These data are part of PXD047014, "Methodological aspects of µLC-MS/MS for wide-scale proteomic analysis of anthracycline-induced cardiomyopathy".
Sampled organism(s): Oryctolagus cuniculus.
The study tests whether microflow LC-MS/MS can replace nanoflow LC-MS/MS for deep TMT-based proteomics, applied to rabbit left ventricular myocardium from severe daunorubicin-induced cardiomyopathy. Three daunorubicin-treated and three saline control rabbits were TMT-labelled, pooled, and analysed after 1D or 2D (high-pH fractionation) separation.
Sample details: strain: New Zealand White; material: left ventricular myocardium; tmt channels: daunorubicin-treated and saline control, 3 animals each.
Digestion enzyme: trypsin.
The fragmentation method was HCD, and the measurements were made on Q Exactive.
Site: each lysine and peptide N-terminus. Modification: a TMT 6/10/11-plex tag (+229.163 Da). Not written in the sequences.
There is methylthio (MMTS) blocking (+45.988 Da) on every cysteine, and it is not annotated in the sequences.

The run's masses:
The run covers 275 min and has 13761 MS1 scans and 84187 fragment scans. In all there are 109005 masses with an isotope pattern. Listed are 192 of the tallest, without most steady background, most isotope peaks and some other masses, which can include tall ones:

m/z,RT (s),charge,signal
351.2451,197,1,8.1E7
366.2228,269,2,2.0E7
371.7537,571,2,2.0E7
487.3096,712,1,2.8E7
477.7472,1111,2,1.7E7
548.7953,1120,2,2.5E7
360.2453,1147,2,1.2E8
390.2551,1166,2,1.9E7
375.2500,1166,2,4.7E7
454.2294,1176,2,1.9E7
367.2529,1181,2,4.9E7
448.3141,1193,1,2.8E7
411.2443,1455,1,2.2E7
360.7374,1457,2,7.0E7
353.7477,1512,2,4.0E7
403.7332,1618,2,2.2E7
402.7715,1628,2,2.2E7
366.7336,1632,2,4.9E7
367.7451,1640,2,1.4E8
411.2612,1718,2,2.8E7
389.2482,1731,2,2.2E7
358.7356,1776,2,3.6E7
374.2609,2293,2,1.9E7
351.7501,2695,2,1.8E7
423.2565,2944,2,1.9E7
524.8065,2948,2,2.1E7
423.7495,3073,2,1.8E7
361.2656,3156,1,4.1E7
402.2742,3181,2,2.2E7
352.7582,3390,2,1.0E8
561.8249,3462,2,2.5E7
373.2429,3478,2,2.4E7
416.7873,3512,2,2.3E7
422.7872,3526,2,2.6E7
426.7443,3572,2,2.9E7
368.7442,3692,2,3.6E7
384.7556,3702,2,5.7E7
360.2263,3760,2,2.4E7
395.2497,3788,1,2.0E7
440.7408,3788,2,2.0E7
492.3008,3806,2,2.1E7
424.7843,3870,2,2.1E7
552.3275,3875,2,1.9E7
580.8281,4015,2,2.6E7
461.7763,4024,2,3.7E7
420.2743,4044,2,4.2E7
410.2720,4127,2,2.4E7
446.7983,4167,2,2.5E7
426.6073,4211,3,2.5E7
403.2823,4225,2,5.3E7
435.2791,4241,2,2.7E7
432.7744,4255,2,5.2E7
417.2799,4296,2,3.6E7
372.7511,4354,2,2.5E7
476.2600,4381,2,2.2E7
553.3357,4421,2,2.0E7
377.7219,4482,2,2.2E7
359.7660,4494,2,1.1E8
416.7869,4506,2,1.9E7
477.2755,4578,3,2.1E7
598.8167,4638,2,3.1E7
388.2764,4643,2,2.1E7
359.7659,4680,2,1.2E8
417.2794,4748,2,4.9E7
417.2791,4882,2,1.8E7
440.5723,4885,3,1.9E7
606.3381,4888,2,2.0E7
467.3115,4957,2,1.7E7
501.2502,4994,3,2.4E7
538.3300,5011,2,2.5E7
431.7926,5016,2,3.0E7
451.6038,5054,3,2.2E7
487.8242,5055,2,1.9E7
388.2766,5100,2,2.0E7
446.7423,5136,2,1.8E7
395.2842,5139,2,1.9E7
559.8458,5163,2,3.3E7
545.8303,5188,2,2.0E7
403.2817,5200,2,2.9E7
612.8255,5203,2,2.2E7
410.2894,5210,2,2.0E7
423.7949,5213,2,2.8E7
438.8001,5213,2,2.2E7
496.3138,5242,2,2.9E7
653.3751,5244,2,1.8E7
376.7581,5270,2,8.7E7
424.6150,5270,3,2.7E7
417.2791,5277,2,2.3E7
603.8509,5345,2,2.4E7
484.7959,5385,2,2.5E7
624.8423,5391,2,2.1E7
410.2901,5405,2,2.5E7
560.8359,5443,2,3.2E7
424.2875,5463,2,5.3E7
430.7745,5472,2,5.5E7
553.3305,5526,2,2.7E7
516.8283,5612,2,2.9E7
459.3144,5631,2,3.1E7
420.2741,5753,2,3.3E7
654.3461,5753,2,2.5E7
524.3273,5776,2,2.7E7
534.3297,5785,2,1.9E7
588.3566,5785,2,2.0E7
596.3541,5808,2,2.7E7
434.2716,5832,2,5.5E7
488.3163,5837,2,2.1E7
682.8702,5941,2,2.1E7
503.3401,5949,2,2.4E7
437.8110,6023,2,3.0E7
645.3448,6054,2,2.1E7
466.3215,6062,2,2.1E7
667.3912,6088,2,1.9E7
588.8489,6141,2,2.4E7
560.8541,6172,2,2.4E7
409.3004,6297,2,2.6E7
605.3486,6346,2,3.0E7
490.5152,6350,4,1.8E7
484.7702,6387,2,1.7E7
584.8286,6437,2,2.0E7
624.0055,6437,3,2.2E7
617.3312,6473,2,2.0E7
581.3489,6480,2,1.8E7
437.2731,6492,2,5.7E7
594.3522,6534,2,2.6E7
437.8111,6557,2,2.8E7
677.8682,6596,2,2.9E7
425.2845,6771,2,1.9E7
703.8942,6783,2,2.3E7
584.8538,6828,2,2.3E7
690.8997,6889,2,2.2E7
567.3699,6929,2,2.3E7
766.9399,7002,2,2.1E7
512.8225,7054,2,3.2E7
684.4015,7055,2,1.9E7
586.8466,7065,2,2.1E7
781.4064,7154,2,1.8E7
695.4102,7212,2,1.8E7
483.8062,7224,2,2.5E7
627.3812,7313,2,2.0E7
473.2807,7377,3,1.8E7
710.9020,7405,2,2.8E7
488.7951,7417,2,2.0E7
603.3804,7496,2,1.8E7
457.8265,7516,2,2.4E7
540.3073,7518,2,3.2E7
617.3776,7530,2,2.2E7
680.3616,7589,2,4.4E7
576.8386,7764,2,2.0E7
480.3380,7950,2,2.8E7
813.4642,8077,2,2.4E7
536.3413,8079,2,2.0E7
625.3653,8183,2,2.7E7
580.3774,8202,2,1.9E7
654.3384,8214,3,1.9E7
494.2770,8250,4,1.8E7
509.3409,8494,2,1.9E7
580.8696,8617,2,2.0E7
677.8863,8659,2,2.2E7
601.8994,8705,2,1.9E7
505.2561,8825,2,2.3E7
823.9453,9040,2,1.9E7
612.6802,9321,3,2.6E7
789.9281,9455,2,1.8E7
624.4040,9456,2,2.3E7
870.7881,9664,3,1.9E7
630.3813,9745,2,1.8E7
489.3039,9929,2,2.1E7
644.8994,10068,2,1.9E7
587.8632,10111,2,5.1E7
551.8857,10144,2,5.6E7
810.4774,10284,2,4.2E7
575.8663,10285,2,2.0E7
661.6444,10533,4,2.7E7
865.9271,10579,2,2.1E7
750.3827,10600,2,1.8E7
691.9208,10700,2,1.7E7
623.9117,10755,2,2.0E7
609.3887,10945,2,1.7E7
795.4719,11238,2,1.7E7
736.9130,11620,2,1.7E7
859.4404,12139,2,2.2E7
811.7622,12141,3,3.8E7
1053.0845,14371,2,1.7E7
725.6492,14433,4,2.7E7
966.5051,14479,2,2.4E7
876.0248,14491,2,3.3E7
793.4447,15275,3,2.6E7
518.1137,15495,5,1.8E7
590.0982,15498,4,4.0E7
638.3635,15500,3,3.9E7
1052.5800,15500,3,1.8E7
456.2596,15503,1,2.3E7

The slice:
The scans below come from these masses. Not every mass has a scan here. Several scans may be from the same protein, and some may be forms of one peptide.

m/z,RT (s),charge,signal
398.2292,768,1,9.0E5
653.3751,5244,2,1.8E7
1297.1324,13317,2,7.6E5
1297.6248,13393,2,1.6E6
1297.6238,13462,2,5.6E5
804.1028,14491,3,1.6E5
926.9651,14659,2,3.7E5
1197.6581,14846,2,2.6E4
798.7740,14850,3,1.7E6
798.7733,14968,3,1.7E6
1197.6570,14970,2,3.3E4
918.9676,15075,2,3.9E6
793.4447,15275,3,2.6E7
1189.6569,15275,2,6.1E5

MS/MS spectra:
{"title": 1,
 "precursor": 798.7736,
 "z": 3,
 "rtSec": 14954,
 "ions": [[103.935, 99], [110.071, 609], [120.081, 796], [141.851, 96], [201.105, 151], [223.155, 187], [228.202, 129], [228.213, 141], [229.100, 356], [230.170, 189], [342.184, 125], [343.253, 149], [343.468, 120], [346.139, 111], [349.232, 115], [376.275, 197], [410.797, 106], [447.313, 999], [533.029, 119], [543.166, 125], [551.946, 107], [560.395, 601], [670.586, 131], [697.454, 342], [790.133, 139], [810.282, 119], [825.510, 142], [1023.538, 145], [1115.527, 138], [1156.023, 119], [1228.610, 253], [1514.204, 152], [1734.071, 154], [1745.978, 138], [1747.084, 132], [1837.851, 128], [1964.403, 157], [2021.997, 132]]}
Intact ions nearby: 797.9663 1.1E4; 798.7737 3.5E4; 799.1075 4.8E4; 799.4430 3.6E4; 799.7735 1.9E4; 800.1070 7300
Assignment: LM(ox)DFDTFLPMLQHIAK (0.98)
Source protein: Myosin light chain 3 (MYL3, G1T375)
Fragment assignments:
110.071 → Imm-H
120.081 → Imm-F
201.105 → internal PM-CO
229.100 → internal PM
230.170 → tag ion
342.184 → internal LPM
343.253 → b1
349.232 → y4^2+
376.275 → y1
447.313 → y2
560.395 → y3
697.454 → y4
825.510 → y5
1115.527 → b7
1228.610 → b8

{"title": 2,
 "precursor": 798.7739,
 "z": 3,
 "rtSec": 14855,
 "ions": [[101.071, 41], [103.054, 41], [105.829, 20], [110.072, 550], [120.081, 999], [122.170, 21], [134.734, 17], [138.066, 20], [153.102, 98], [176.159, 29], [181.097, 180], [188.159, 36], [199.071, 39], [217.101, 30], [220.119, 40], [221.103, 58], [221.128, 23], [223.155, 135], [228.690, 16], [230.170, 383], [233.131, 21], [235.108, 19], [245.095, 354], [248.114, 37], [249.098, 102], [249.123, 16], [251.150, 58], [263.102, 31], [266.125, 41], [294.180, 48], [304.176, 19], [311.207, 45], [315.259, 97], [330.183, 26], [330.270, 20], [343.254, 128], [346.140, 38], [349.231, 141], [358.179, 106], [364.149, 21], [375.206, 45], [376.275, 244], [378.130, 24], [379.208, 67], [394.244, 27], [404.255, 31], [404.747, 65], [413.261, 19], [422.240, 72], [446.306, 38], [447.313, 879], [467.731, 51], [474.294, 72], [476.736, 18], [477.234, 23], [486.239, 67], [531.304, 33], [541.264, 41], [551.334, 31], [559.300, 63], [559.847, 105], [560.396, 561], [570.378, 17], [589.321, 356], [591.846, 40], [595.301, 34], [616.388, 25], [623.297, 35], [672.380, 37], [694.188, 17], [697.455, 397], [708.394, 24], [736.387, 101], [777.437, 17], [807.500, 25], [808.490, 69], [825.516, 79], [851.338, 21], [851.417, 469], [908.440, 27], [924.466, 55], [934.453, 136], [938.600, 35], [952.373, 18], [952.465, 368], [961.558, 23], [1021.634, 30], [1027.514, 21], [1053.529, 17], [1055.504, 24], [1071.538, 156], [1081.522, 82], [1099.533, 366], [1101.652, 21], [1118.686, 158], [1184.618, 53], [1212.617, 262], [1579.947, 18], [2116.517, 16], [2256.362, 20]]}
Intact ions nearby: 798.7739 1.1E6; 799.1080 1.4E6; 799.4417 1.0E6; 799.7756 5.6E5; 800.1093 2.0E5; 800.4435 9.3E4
Same precursor as scan 1, but 2 min earlier. A modification may sit on another residue here, which would move the fragments between the two sites. Recurring here: scan 1's b1, y1, y2, y3, y4, y4^2+ and y5.
Assignment: LMDFDTFLPM(ox)LQHIAK (0.99)
Source protein: Myosin light chain 3 (MYL3, G1T375)
Fragment assignments:
101.071 → Imm-Q
110.072 → Imm-H
120.081 → Imm-F
217.101 → internal PM(ox)-CO
221.128 → internal TF-CO
223.155 → internal HI-CO
230.170 → tag ion
235.108 → internal DF-CO
245.095 → internal PM(ox)
249.123 → internal TF
251.150 → internal HI
263.102 → internal DF
266.125 → internal QH
315.259 → a1
343.254 → b1
346.140 → internal FDT-H2O
349.231 → y4^2+
358.179 → internal LPM(ox)
364.149 → internal FDT
376.275 → y1
378.130 → internal DFD
379.208 → internal LQH
404.747 → y5-NH3^2+
413.261 → y5^2+
447.313 → y2
474.294 → b2
477.234 → internal DTFL
486.239 → internal PM(ox)LQ
559.847 → y8-CH4SO^2+
560.396 → y3
589.321 → b3
591.846 → y8^2+
623.297 → internal PM(ox)LQH
697.455 → y4
708.394 → a4
736.387 → b4
777.437 → parent-CH4SO^3+
808.490 → y5-NH3
825.516 → y5
851.417 → b5
924.466 → a6
934.453 → b6-H2O
938.600 → y6
952.465 → b6
1021.634 → y7-CH4SO
1071.538 → a7
1081.522 → b7-H2O
1099.533 → b7
1118.686 → y8-CH4SO
1184.618 → a8
1212.617 → b8

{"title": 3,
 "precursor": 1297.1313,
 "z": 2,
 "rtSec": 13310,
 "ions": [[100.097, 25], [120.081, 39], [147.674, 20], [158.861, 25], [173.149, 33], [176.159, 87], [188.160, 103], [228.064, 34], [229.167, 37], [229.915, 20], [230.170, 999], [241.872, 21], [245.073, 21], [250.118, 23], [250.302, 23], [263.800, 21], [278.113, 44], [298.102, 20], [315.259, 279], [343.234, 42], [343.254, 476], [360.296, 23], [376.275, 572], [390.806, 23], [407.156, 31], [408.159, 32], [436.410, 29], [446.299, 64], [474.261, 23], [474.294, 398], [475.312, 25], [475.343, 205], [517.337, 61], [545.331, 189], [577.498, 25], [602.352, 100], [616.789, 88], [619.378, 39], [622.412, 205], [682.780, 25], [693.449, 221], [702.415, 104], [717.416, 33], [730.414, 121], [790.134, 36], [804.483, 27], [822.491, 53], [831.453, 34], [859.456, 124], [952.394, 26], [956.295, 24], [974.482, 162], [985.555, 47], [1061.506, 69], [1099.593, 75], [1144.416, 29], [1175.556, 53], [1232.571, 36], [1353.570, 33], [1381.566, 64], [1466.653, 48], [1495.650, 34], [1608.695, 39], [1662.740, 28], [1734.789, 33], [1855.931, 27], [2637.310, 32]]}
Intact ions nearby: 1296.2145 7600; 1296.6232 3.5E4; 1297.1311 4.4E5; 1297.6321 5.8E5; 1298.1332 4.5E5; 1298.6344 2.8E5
Assignment: LMAGQEDSNGCINYEAFVK (0.99)
Source protein: Myosin light chain 3 (MYL3, G1T375)
Fragment assignments:
120.081 → Imm-F
230.170 → tag ion
250.118 → internal NY-CO
278.113 → internal NY
315.259 → a1
343.254 → b1
376.275 → y1
407.156 → internal NYE
446.299 → a2
474.294 → b2
475.343 → y2
517.337 → a3
545.331 → b3
602.352 → b4
622.412 → y3
693.449 → y4
702.415 → a5
730.414 → b5
804.483 → y5-H2O
822.491 → y5
831.453 → a6
859.456 → b6
974.482 → b7
985.555 → y6
1061.506 → b8
1099.593 → y7
1175.556 → b9
1232.571 → b10
1353.570 → a11
1381.566 → b11
1608.695 → b13
1734.789 → y13

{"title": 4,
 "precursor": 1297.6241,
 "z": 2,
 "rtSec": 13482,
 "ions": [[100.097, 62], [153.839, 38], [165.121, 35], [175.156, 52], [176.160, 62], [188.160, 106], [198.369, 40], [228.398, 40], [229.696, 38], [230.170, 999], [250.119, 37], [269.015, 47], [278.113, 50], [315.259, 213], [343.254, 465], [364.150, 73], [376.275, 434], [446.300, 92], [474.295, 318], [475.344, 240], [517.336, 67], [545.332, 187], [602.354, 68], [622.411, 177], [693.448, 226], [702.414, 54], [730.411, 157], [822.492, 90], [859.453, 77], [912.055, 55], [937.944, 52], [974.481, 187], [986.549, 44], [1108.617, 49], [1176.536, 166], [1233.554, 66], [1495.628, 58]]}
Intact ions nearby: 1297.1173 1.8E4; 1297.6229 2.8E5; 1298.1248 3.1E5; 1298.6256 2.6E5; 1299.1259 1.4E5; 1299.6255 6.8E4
Against scan 3, this peptide measures about 0.99 Da heavier. The peaks in common include that scan's b5, b6, b7, y1, y2, y3, y4 and y5. Shifted by that mass: that scan's b9 to 1176.536, b10 to 1233.554.
Assignment: LMAGQEDSN(deam)GCINYEAFVK (0.98)
Source protein: Myosin light chain 3 (MYL3, G1T375)
Fragment assignments:
230.170 → tag ion
250.119 → internal NY-CO
278.113 → internal NY
315.259 → a1
343.254 → b1
364.150 → internal YEA
376.275 → y1
446.300 → a2
474.295 → b2
475.344 → y2
517.336 → a3
545.332 → b3
602.354 → b4
622.411 → y3
693.448 → y4
702.414 → a5
730.411 → b5
822.492 → y5
859.453 → b6
974.481 → b7
1176.536 → b9
1233.554 → b10
1495.628 → b12

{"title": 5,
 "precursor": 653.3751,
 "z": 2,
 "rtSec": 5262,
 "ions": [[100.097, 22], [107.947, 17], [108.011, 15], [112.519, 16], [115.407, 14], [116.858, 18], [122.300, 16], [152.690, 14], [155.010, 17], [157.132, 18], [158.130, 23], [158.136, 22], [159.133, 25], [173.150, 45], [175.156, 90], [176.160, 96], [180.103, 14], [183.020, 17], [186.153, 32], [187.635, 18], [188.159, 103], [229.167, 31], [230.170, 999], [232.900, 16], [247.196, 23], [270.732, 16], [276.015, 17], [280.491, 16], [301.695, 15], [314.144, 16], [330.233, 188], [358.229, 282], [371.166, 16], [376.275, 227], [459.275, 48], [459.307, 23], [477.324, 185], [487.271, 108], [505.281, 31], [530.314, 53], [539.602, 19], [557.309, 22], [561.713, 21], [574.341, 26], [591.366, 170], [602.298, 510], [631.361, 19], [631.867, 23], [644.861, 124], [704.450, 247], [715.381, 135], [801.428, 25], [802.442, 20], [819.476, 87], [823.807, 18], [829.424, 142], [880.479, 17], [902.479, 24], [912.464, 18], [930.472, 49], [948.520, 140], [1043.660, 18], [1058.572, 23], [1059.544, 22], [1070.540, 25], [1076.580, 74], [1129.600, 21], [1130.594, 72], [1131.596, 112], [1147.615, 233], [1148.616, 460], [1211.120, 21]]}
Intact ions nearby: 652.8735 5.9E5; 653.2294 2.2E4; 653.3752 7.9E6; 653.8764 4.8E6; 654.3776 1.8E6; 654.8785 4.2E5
Assignment: QEDLNTK (0.99)
Source protein: Myosin light chain 3 (MYL3, G1T375)
Fragment assignments:
230.170 → tag ion
330.233 → a1
358.229 → b1
376.275 → y1
459.275 → a2
477.324 → y2
487.271 → b2
574.341 → y3-NH3
591.366 → y3
602.298 → b3
644.861 → parent-NH3^2+
704.450 → y4
715.381 → b4
801.428 → a5
819.476 → y5
829.424 → b5
902.479 → a6
912.464 → b6-H2O
930.472 → b6
948.520 → y6

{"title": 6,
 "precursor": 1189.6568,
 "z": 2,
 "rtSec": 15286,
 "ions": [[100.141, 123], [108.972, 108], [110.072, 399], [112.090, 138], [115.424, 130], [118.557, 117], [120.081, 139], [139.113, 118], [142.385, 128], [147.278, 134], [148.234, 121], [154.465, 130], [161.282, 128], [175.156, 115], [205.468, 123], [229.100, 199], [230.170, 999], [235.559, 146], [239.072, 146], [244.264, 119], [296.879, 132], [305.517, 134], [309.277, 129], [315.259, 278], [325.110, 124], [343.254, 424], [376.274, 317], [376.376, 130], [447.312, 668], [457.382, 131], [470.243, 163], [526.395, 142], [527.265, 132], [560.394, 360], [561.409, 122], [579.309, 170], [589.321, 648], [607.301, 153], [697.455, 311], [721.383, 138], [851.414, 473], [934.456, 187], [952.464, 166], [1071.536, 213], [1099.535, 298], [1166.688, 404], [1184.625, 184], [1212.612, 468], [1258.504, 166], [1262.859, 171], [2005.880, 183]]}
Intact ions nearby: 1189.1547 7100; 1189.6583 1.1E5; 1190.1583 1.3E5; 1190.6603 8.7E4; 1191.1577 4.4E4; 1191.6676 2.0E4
Compared with scan 1, this peptide measures about 16.00 Da lighter. Shared peaks include scan 1's b1, y1, y2, y3 and y4. Shifted by that mass: scan 1's b7 to 1099.535, b8 to 1212.612.
Assignment: LMDFDTFLPMLQHIAK (0.99)
Source protein: Myosin light chain 3 (MYL3, G1T375)
Fragment assignments:
110.072 → Imm-H
120.081 → Imm-F
229.100 → internal PM
230.170 → tag ion
315.259 → a1
343.254 → b1
376.274 → y1
447.312 → y2
470.243 → internal PMLQ
560.394 → y3
589.321 → b3
607.301 → internal PMLQH
697.455 → y4
851.414 → b5
934.456 → b6-H2O
952.464 → b6
1071.536 → a7
1099.535 → b7
1166.688 → y8
1184.625 → a8
1212.612 → b8

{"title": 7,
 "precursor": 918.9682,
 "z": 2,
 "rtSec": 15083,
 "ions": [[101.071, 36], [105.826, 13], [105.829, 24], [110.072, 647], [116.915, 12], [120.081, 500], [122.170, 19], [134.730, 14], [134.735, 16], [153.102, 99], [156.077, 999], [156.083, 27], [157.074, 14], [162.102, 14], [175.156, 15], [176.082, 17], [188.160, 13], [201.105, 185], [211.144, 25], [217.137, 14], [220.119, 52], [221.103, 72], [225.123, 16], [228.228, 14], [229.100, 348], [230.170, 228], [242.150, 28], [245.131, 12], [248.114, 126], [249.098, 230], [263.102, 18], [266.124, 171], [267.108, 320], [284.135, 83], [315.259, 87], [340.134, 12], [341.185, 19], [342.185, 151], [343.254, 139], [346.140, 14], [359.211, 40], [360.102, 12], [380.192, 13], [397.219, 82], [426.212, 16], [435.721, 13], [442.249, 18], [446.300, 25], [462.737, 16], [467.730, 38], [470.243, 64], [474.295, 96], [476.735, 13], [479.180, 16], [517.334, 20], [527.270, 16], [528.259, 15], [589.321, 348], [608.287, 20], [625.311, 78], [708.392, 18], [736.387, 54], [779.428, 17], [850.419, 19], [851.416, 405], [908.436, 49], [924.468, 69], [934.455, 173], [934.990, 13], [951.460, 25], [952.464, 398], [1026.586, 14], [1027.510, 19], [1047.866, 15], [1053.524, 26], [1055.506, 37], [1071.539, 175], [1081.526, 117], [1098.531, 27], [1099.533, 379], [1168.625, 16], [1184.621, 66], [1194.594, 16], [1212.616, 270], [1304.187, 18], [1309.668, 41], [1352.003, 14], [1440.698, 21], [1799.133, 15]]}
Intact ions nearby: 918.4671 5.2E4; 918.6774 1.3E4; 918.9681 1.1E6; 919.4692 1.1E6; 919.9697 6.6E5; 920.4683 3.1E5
Against scan 6, this peptide measures about 541.38 Da lighter. Recurring here: that scan's b1, b3, b5, b6, b7 and b8. Moved by the same mass: that scan's y4 to 156.077 (y1 here), y8 to 625.311 (y5 here).
Assignment: LMDFDTFLPMLQH (0.99)
Source protein: Myosin light chain 3 (MYL3, G1T375)
Fragment assignments:
101.071 → Imm-Q
110.072 → Imm-H
120.081 → Imm-F
156.077 → y1
201.105 → internal PM-CO
211.144 → internal LP
217.137 → internal ML-CO
229.100 → internal PM
230.170 → tag ion
242.150 → internal LQ
245.131 → internal ML
263.102 → internal DF
266.124 → y2-H2O
267.108 → y2-NH3
284.135 → y2
315.259 → a1
342.185 → internal LPM
343.254 → b1
380.192 → y3-NH3
397.219 → y3
446.300 → a2
470.243 → internal PMLQ
474.295 → b2
479.180 → internal DFDT
528.259 → y4
589.321 → b3
608.287 → y5-NH3
625.311 → y5
708.392 → a4
736.387 → b4
851.416 → b5
924.468 → a6
934.455 → b6-H2O
952.464 → b6
1071.539 → a7
1081.526 → b7-H2O
1099.533 → b7
1184.621 → a8
1212.616 → b8
1309.668 → b9
1440.698 → b10

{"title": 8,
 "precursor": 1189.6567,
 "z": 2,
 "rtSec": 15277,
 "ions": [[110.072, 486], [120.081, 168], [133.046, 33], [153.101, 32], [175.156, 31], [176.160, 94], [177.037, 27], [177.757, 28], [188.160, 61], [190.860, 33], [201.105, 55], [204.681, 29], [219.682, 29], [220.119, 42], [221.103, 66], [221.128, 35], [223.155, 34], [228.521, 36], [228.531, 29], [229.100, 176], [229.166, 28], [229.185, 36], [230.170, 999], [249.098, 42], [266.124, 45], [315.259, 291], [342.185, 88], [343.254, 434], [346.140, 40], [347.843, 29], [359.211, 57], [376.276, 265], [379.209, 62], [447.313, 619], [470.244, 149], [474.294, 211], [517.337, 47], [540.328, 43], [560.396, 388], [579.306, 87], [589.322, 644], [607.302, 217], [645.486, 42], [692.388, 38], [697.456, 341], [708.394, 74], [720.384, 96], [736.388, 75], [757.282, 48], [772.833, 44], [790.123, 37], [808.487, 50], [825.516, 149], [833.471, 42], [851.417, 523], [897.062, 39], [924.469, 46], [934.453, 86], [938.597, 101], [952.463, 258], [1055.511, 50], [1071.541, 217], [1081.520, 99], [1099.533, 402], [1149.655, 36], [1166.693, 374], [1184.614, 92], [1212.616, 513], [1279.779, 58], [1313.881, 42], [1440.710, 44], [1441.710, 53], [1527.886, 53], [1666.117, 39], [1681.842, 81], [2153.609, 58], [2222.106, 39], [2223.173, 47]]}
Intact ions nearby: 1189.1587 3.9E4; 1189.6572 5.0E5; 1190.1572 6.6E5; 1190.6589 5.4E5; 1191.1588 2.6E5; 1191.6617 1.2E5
Same precursor as scan 6 and at about the same time. The peaks in common include scan 6's b6, b7, b8, y1, y2, y3, y4 and y8.
Assignment: LMDFDTFLPMLQHIAK (0.99)
Source protein: Myosin light chain 3 (MYL3, G1T375)
Fragment assignments:
110.072 → Imm-H
120.081 → Imm-F
201.105 → internal PM-CO
229.100 → internal PM
230.170 → tag ion
266.124 → internal QH
315.259 → a1
342.185 → internal LPM
343.254 → b1
376.276 → y1
379.209 → internal LQH
447.313 → y2
470.244 → internal PMLQ
474.294 → b2
560.396 → y3
589.322 → b3
607.302 → internal PMLQH
697.456 → y4
708.394 → a4
720.384 → internal PMLQHI
736.388 → b4
808.487 → y5-NH3
825.516 → y5
851.417 → b5
924.469 → a6
934.453 → b6-H2O
938.597 → y6
952.463 → b6
1071.541 → a7
1081.520 → b7-H2O
1099.533 → b7
1149.655 → y8-NH3
1166.693 → y8
1184.614 → a8
1212.616 → b8
1279.779 → y9
1440.710 → b10
1441.710 → b10 13C
1527.886 → y11
1681.842 → b12

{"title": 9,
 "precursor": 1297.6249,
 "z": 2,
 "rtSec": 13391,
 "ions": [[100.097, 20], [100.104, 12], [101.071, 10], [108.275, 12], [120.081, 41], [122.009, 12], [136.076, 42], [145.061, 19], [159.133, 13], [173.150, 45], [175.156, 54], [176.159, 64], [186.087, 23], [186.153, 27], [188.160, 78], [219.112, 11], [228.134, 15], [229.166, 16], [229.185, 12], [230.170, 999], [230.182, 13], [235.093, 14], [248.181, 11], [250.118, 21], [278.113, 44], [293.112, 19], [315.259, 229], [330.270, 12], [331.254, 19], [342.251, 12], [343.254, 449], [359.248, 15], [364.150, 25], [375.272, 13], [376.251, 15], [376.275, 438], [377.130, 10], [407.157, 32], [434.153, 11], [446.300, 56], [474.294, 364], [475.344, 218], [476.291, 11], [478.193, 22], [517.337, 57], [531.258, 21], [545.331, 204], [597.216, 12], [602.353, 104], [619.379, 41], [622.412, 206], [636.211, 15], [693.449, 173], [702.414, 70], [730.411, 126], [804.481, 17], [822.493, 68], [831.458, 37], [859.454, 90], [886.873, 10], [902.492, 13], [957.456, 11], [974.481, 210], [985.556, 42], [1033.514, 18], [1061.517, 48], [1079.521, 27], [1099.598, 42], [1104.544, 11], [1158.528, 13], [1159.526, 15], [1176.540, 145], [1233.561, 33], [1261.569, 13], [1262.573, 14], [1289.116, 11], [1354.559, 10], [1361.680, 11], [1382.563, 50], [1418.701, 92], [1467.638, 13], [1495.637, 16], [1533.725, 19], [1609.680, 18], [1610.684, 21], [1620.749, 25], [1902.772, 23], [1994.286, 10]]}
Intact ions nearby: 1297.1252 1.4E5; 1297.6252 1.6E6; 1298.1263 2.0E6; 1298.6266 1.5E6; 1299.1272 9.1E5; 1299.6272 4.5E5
The same precursor as scan 4, but 2 min earlier. The peaks in common include scan 4's b9, b10, b12, y1, y2, y3, y4 and y5.
Assignment: LMAGQEDSN(deam)GCINYEAFVK (0.99)
Source protein: Myosin light chain 3 (MYL3, G1T375)
Fragment assignments:
101.071 → Imm-Q
120.081 → Imm-F
136.076 → Imm-Y
186.087 → internal GQ
219.112 → internal AF
228.134 → internal IN
230.170 → tag ion
250.118 → internal NY-CO
278.113 → internal NY
293.112 → internal YE
315.259 → a1
343.254 → b1
359.248 → y1-NH3
364.150 → internal YEA
376.275 → y1
377.130 → internal CIN
407.157 → internal NYE
434.153 → internal GCIN
446.300 → a2
474.294 → b2
475.344 → y2
478.193 → internal NYEA
517.337 → a3
545.331 → b3
602.353 → b4
622.412 → y3
693.449 → y4
702.414 → a5
730.411 → b5
804.481 → y5-H2O
822.493 → y5
831.458 → a6
859.454 → b6
957.456 → b7-NH3
974.481 → b7
985.556 → y6
1033.514 → a8
1061.517 → b8
1099.598 → y7
1158.528 → b9-H2O
1159.526 → b9-H2O 13C
1176.540 → b9
1233.561 → b10
1289.116 → parent-NH3^2+
1354.559 → a11
1361.680 → y9
1382.563 → b11
1418.701 → y10
1467.638 → a12
1495.637 → b12
1533.725 → y11
1609.680 → b13
1610.684 → b13 13C
1620.749 → y12

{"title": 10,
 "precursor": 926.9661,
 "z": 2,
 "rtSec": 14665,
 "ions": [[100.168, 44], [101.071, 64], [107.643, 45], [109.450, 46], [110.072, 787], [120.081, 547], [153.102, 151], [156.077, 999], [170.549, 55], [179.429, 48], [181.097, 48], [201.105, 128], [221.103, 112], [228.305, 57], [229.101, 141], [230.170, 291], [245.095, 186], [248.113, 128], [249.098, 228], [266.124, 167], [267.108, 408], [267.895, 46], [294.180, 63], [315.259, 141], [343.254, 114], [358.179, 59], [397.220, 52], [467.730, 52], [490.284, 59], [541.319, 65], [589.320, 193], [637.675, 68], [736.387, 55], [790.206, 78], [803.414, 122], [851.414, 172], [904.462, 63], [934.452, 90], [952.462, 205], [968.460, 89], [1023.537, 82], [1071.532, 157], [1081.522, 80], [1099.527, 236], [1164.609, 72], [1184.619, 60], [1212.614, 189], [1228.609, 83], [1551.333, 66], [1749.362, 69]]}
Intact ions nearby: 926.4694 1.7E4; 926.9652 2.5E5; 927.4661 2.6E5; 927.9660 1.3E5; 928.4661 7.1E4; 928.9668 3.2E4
Against scan 7, this peptide measures about 16.00 Da heavier. The peaks in common include scan 7's b3, b4, b5, b6, b7, b8, y1 and y3.
Assignment: LMDFDTFLPM(ox)LQH (0.75); LMDFDTFLP(ox)MLQH (0.20)
The fragments leave the site open.
Source protein: Myosin light chain 3 (MYL3, G1T375)
Fragment assignments (top candidate):
101.071 → Imm-Q
110.072 → Imm-H
120.081 → Imm-F
156.077 → y1
230.170 → tag ion
245.095 → internal PM(ox)
266.124 → y2-H2O
267.108 → y2-NH3
315.259 → a1
343.254 → b1
358.179 → internal LPM(ox)
397.220 → y3
589.320 → b3
736.387 → b4
851.414 → b5
934.452 → b6-H2O
952.462 → b6
1071.532 → a7
1081.522 → b7-H2O
1099.527 → b7
1184.619 → a8
1212.614 → b8

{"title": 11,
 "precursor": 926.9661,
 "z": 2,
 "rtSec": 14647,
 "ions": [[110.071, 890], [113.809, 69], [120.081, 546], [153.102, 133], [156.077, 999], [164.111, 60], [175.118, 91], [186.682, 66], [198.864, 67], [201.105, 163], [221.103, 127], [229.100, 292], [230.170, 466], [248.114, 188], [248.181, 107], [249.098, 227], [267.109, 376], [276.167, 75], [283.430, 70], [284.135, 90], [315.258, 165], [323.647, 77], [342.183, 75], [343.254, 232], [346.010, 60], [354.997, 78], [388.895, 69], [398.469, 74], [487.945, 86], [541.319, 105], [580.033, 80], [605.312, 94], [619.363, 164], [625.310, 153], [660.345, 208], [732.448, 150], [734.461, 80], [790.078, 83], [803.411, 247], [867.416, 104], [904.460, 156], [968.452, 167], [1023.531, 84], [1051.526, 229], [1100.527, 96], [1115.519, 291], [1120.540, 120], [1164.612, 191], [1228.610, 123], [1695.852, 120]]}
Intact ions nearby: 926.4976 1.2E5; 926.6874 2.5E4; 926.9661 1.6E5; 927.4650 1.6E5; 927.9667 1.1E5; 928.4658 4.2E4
Relative to scan 7, this peptide measures about 16.00 Da heavier. The peaks in common include scan 7's b1, y1, y2 and y5. Moved by the same mass: scan 7's b3 to 605.312, b5 to 867.416, b6 to 968.452, b7 to 1115.519, b8 to 1228.610.
Assignment: LM(ox)DFDTFLPMLQH (0.99)
Source protein: Myosin light chain 3 (MYL3, G1T375)
Fragment assignments:
110.071 → Imm-H
120.081 → Imm-F
156.077 → y1
201.105 → internal PM-CO
229.100 → internal PM
230.170 → tag ion
267.109 → y2-NH3
284.135 → y2
315.258 → a1
342.183 → internal LPM
343.254 → b1
541.319 → b3-CH4SO
605.312 → b3
625.310 → y5
803.411 → b5-CH4SO
867.416 → b5
904.460 → b6-CH4SO
968.452 → b6
1051.526 → b7-CH4SO
1115.519 → b7
1164.612 → b8-CH4SO
1228.610 → b8

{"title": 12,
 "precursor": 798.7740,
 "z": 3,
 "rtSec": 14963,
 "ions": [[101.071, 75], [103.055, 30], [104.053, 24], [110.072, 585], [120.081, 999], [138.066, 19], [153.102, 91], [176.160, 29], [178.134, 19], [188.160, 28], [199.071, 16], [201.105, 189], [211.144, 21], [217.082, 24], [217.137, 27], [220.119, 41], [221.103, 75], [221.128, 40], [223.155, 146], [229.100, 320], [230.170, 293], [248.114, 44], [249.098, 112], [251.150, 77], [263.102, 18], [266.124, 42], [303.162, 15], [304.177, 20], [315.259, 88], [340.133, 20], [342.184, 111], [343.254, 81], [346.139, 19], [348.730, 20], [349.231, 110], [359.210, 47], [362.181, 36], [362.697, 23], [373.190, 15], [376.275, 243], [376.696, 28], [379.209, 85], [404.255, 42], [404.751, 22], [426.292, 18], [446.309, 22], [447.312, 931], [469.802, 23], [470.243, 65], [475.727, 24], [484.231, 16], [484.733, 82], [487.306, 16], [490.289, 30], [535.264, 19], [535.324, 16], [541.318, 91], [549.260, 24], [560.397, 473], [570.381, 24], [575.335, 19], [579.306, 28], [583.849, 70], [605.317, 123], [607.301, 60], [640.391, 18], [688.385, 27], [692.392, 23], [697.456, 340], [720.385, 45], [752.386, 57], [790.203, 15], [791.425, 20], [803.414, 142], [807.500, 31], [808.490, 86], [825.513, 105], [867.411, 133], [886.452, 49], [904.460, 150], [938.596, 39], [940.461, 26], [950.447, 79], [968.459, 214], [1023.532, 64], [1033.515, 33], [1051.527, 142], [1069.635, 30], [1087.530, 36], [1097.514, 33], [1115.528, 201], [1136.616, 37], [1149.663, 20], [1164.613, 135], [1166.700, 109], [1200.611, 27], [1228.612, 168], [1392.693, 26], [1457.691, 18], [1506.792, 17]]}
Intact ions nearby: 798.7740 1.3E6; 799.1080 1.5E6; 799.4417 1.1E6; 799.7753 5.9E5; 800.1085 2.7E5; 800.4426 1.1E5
The same precursor as scan 2, but 2 min later. A modification may sit on another residue here, which would move the fragments between the two sites. The peaks in common include scan 2's b1, y1, y2, y3, y4, y4^2+, y5 and y6.
Assignment: LM(ox)DFDTFLPMLQHIAK (0.99)
Source protein: Myosin light chain 3 (MYL3, G1T375)
Fragment assignments:
101.071 → Imm-Q
104.053 → Imm-M
110.072 → Imm-H
120.081 → Imm-F
199.071 → internal DT-H2O
201.105 → internal PM-CO
211.144 → internal LP
217.082 → internal DT
223.155 → internal HI-CO
229.100 → internal PM
230.170 → tag ion
251.150 → internal HI
263.102 → internal DF
266.124 → internal QH
315.259 → a1
342.184 → internal LPM
343.254 → b1
349.231 → y4^2+
373.190 → internal MLQ
376.275 → y1
379.209 → internal LQH
404.751 → y5-NH3^2+
426.292 → b2-CH4SO
447.312 → y2
469.802 → y6^2+
470.243 → internal PMLQ
490.289 → b2
535.324 → y7^2+
541.318 → b3-CH4SO
560.397 → y3
575.335 → y8-NH3^2+
583.849 → y8^2+
605.317 → b3
607.301 → internal PMLQH
640.391 → y9^2+
688.385 → b4-CH4SO
697.456 → y4
720.385 → internal PMLQHI
752.386 → b4
803.414 → b5-CH4SO
808.490 → y5-NH3
825.513 → y5
867.411 → b5
904.460 → b6-CH4SO
938.596 → y6
940.461 → a6
950.447 → b6-H2O
968.459 → b6
1051.527 → b7-CH4SO
1069.635 → y7
1087.530 → a7
1097.514 → b7-H2O
1115.528 → b7
1149.663 → y8-NH3
1164.613 → b8-CH4SO
1166.700 → y8
1200.611 → a8
1228.612 → b8

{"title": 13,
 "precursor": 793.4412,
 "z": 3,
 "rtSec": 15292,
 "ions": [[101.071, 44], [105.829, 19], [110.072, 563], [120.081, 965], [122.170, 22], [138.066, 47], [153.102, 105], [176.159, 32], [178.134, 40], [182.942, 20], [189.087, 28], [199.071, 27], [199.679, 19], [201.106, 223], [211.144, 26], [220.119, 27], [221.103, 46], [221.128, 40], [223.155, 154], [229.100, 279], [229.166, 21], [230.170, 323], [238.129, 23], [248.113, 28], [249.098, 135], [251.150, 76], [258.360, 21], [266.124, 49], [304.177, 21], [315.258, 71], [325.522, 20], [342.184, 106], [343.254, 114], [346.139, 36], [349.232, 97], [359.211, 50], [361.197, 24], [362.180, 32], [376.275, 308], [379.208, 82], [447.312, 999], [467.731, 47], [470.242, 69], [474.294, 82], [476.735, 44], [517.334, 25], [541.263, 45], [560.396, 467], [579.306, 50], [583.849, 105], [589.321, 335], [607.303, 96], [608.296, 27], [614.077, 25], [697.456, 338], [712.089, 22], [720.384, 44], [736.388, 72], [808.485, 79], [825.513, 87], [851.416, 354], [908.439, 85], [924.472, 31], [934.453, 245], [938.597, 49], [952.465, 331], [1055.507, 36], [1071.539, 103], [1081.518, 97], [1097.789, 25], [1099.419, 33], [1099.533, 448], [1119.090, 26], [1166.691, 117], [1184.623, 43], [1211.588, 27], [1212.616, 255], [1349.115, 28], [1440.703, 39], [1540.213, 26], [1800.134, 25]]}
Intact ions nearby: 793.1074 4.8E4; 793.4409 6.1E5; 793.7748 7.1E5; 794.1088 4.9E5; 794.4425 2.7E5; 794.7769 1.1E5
Same neutral mass as scan 6, in a different charge state and at about the same time. The peaks in common include that scan's b6, b7, b8, y1, y2, y3, y4 and y8.
Assignment: LMDFDTFLPMLQHIAK (0.99)
Source protein: Myosin light chain 3 (MYL3, G1T375)
Fragment assignments:
101.071 → Imm-Q
110.072 → Imm-H
120.081 → Imm-F
201.106 → internal PM-CO
211.144 → internal LP
223.155 → internal HI-CO
229.100 → internal PM
230.170 → tag ion
238.129 → internal QH-CO
251.150 → internal HI
266.124 → internal QH
315.258 → a1
342.184 → internal LPM
343.254 → b1
349.232 → y4^2+
376.275 → y1
379.208 → internal LQH
447.312 → y2
470.242 → internal PMLQ
474.294 → b2
560.396 → y3
583.849 → y8^2+
589.321 → b3
607.303 → internal PMLQH
697.456 → y4
720.384 → internal PMLQHI
736.388 → b4
808.485 → y5-NH3
825.513 → y5
851.416 → b5
924.472 → a6
934.453 → b6-H2O
938.597 → y6
952.465 → b6
1071.539 → a7
1081.518 → b7-H2O
1099.533 → b7
1166.691 → y8
1184.623 → a8
1212.616 → b8
1440.703 → b10

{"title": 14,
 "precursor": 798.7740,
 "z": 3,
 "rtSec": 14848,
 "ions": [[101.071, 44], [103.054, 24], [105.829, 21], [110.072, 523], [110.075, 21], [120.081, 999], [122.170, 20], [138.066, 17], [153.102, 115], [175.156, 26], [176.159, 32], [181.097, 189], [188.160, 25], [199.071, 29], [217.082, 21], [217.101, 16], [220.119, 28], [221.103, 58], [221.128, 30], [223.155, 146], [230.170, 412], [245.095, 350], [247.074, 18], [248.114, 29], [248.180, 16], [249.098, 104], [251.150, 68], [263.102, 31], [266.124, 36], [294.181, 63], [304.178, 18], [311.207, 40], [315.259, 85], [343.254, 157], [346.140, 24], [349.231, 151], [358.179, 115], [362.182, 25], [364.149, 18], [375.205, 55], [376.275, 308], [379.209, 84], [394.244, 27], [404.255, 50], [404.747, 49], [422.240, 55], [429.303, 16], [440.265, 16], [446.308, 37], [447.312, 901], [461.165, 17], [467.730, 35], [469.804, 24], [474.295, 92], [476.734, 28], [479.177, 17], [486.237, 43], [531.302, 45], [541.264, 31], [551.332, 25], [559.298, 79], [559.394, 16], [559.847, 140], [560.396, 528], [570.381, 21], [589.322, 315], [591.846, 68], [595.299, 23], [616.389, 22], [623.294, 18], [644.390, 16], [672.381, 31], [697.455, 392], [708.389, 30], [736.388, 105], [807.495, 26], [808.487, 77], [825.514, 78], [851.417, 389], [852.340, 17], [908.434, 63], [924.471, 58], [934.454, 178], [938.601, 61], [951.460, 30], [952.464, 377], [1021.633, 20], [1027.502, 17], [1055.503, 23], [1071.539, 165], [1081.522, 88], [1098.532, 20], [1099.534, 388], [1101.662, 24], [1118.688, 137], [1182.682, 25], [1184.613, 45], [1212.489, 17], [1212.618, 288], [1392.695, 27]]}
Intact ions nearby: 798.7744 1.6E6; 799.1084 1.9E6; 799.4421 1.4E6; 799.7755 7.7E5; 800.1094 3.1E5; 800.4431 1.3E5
The same precursor as scan 12, but 2 min earlier. A modification may sit on another residue here, which would move the fragments between the two sites. The peaks in common include scan 12's y1, y2, y3, y4, y4^2+, y5, y6 and y6^2+.
Assignment: LMDFDTFLPM(ox)LQHIAK (0.99)
Source protein: Myosin light chain 3 (MYL3, G1T375)
Fragment assignments:
101.071 → Imm-Q
110.072 → Imm-H
120.081 → Imm-F
199.071 → internal DT-H2O
217.082 → internal DT
217.101 → internal PM(ox)-CO
223.155 → internal HI-CO
230.170 → tag ion
245.095 → internal PM(ox)
247.074 → internal MD
251.150 → internal HI
263.102 → internal DF
266.124 → internal QH
315.259 → a1
343.254 → b1
346.140 → internal FDT-H2O
349.231 → y4^2+
358.179 → internal LPM(ox)
364.149 → internal FDT
376.275 → y1
379.209 → internal LQH
404.747 → y5-NH3^2+
429.303 → y2-H2O
447.312 → y2
469.804 → y6^2+
474.295 → b2
479.177 → internal DFDT
486.237 → internal PM(ox)LQ
559.847 → y8-CH4SO^2+
560.396 → y3
589.322 → b3
591.846 → y8^2+
623.294 → internal PM(ox)LQH
697.455 → y4
736.388 → b4
808.487 → y5-NH3
825.514 → y5
851.417 → b5
924.471 → a6
934.454 → b6-H2O
938.601 → y6
952.464 → b6
1021.633 → y7-CH4SO
1071.539 → a7
1081.522 → b7-H2O
1099.534 → b7
1118.688 → y8-CH4SO
1182.682 → y8
1184.613 → a8
1212.618 → b8

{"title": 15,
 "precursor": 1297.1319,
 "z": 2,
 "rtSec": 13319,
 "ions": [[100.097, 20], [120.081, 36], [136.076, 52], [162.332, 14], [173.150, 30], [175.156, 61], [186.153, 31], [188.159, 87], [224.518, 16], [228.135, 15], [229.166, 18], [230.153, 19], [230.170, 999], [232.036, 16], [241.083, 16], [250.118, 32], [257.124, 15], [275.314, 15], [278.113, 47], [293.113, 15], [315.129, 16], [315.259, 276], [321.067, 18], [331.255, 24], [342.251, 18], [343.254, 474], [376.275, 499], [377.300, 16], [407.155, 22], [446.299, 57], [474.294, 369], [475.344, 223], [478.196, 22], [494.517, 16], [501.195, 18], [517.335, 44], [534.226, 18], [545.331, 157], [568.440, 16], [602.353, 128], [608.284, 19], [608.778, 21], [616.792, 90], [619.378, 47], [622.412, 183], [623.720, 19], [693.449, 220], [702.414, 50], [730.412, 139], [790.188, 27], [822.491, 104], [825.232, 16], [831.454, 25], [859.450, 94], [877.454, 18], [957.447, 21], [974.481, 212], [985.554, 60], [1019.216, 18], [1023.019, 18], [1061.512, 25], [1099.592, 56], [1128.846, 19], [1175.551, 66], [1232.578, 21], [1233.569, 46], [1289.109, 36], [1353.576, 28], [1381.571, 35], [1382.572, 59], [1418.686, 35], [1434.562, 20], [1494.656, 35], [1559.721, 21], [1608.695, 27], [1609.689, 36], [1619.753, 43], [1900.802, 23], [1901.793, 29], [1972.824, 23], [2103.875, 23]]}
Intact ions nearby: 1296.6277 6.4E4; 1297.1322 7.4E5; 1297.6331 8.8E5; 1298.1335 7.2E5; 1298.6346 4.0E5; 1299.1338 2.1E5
The same precursor as scan 3 and at about the same time. Recurring here: scan 3's b13, y1, y2, y3, y4, y5, y6 and y7.
Assignment: LMAGQEDSNGCINYEAFVK (0.99)
Source protein: Myosin light chain 3 (MYL3, G1T375)
Fragment assignments:
120.081 → Imm-F
136.076 → Imm-Y
228.135 → internal IN
230.170 → tag ion
250.118 → internal NY-CO
257.124 → internal AGQ
278.113 → internal NY
293.113 → internal YE
315.129 → internal GQE
315.259 → a1
321.067 → internal NGC
343.254 → b1
376.275 → y1
407.155 → internal NYE
446.299 → a2
474.294 → b2
475.344 → y2
478.196 → internal NYEA
517.335 → a3
545.331 → b3
602.353 → b4
622.412 → y3
693.449 → y4
702.414 → a5
730.412 → b5
822.491 → y5
831.454 → a6
859.450 → b6
957.447 → b7-NH3
974.481 → b7
985.554 → y6
1061.512 → b8
1099.592 → y7
1175.551 → b9
1232.578 → b10
1353.576 → a11
1381.571 → b11
1494.656 → b12
1608.695 → b13
1609.689 → b13 13C
1900.802 → b15
1901.793 → b15 13C

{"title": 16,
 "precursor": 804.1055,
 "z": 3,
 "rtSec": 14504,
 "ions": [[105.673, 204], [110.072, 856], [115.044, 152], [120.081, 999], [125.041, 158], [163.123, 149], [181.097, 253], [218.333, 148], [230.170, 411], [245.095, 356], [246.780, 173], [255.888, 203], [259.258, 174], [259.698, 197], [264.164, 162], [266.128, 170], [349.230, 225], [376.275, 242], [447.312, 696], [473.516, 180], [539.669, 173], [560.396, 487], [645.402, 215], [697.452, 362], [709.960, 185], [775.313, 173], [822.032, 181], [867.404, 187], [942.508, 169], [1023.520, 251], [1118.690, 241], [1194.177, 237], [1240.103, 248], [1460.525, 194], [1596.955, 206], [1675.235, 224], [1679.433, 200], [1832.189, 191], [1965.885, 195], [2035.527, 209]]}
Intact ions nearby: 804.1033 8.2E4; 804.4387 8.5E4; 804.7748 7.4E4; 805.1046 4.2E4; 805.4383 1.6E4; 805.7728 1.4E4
Against scan 12, this peptide measures about 15.99 Da heavier. The peaks in common include that scan's b5, y1, y2, y3, y4 and y4^2+.
Assignment: LM(ox)DFDTFLPM(ox)LQHIAK (0.90)
Source protein: Myosin light chain 3 (MYL3, G1T375)
Fragment assignments:
110.072 → Imm-H
120.081 → Imm-F
230.170 → tag ion
349.230 → y4^2+
376.275 → y1
447.312 → y2
560.396 → y3
697.452 → y4
867.404 → b5
1118.690 → y8-CH4SO

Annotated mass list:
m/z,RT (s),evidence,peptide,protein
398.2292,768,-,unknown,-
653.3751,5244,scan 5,QEDLNTK,MYL3
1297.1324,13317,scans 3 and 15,LMAGQEDSNGCINYEAFVK,MYL3
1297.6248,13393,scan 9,LMAGQEDSN(deam)GCINYEAFVK,MYL3
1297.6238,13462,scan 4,LMAGQEDSN(deam)GCINYEAFVK,MYL3
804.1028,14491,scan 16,LM(ox)DFDTFLPM(ox)LQHIAK,MYL3
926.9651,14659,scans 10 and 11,LM(ox)DFDTFLPMLQH,MYL3
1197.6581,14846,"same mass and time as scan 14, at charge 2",LMDFDTFLPM(ox)LQHIAK,MYL3
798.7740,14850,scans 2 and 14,LMDFDTFLPM(ox)LQHIAK,MYL3
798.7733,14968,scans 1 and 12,LM(ox)DFDTFLPMLQHIAK,MYL3
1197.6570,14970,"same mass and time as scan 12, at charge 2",LM(ox)DFDTFLPMLQHIAK,MYL3
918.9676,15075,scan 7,LMDFDTFLPMLQH,MYL3
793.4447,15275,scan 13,LMDFDTFLPMLQHIAK,MYL3
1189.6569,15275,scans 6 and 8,LMDFDTFLPMLQHIAK,MYL3

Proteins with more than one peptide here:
- Scans 1, 2, 3, 4, 5, 6, 7, 8, 9, 10, 11, 12, 13, 14, 15 and 16: 4 peptides of Myosin light chain 3 (MYL3, G1T375). These scans cover residues 170-192 and 282-300 of its 305 residues.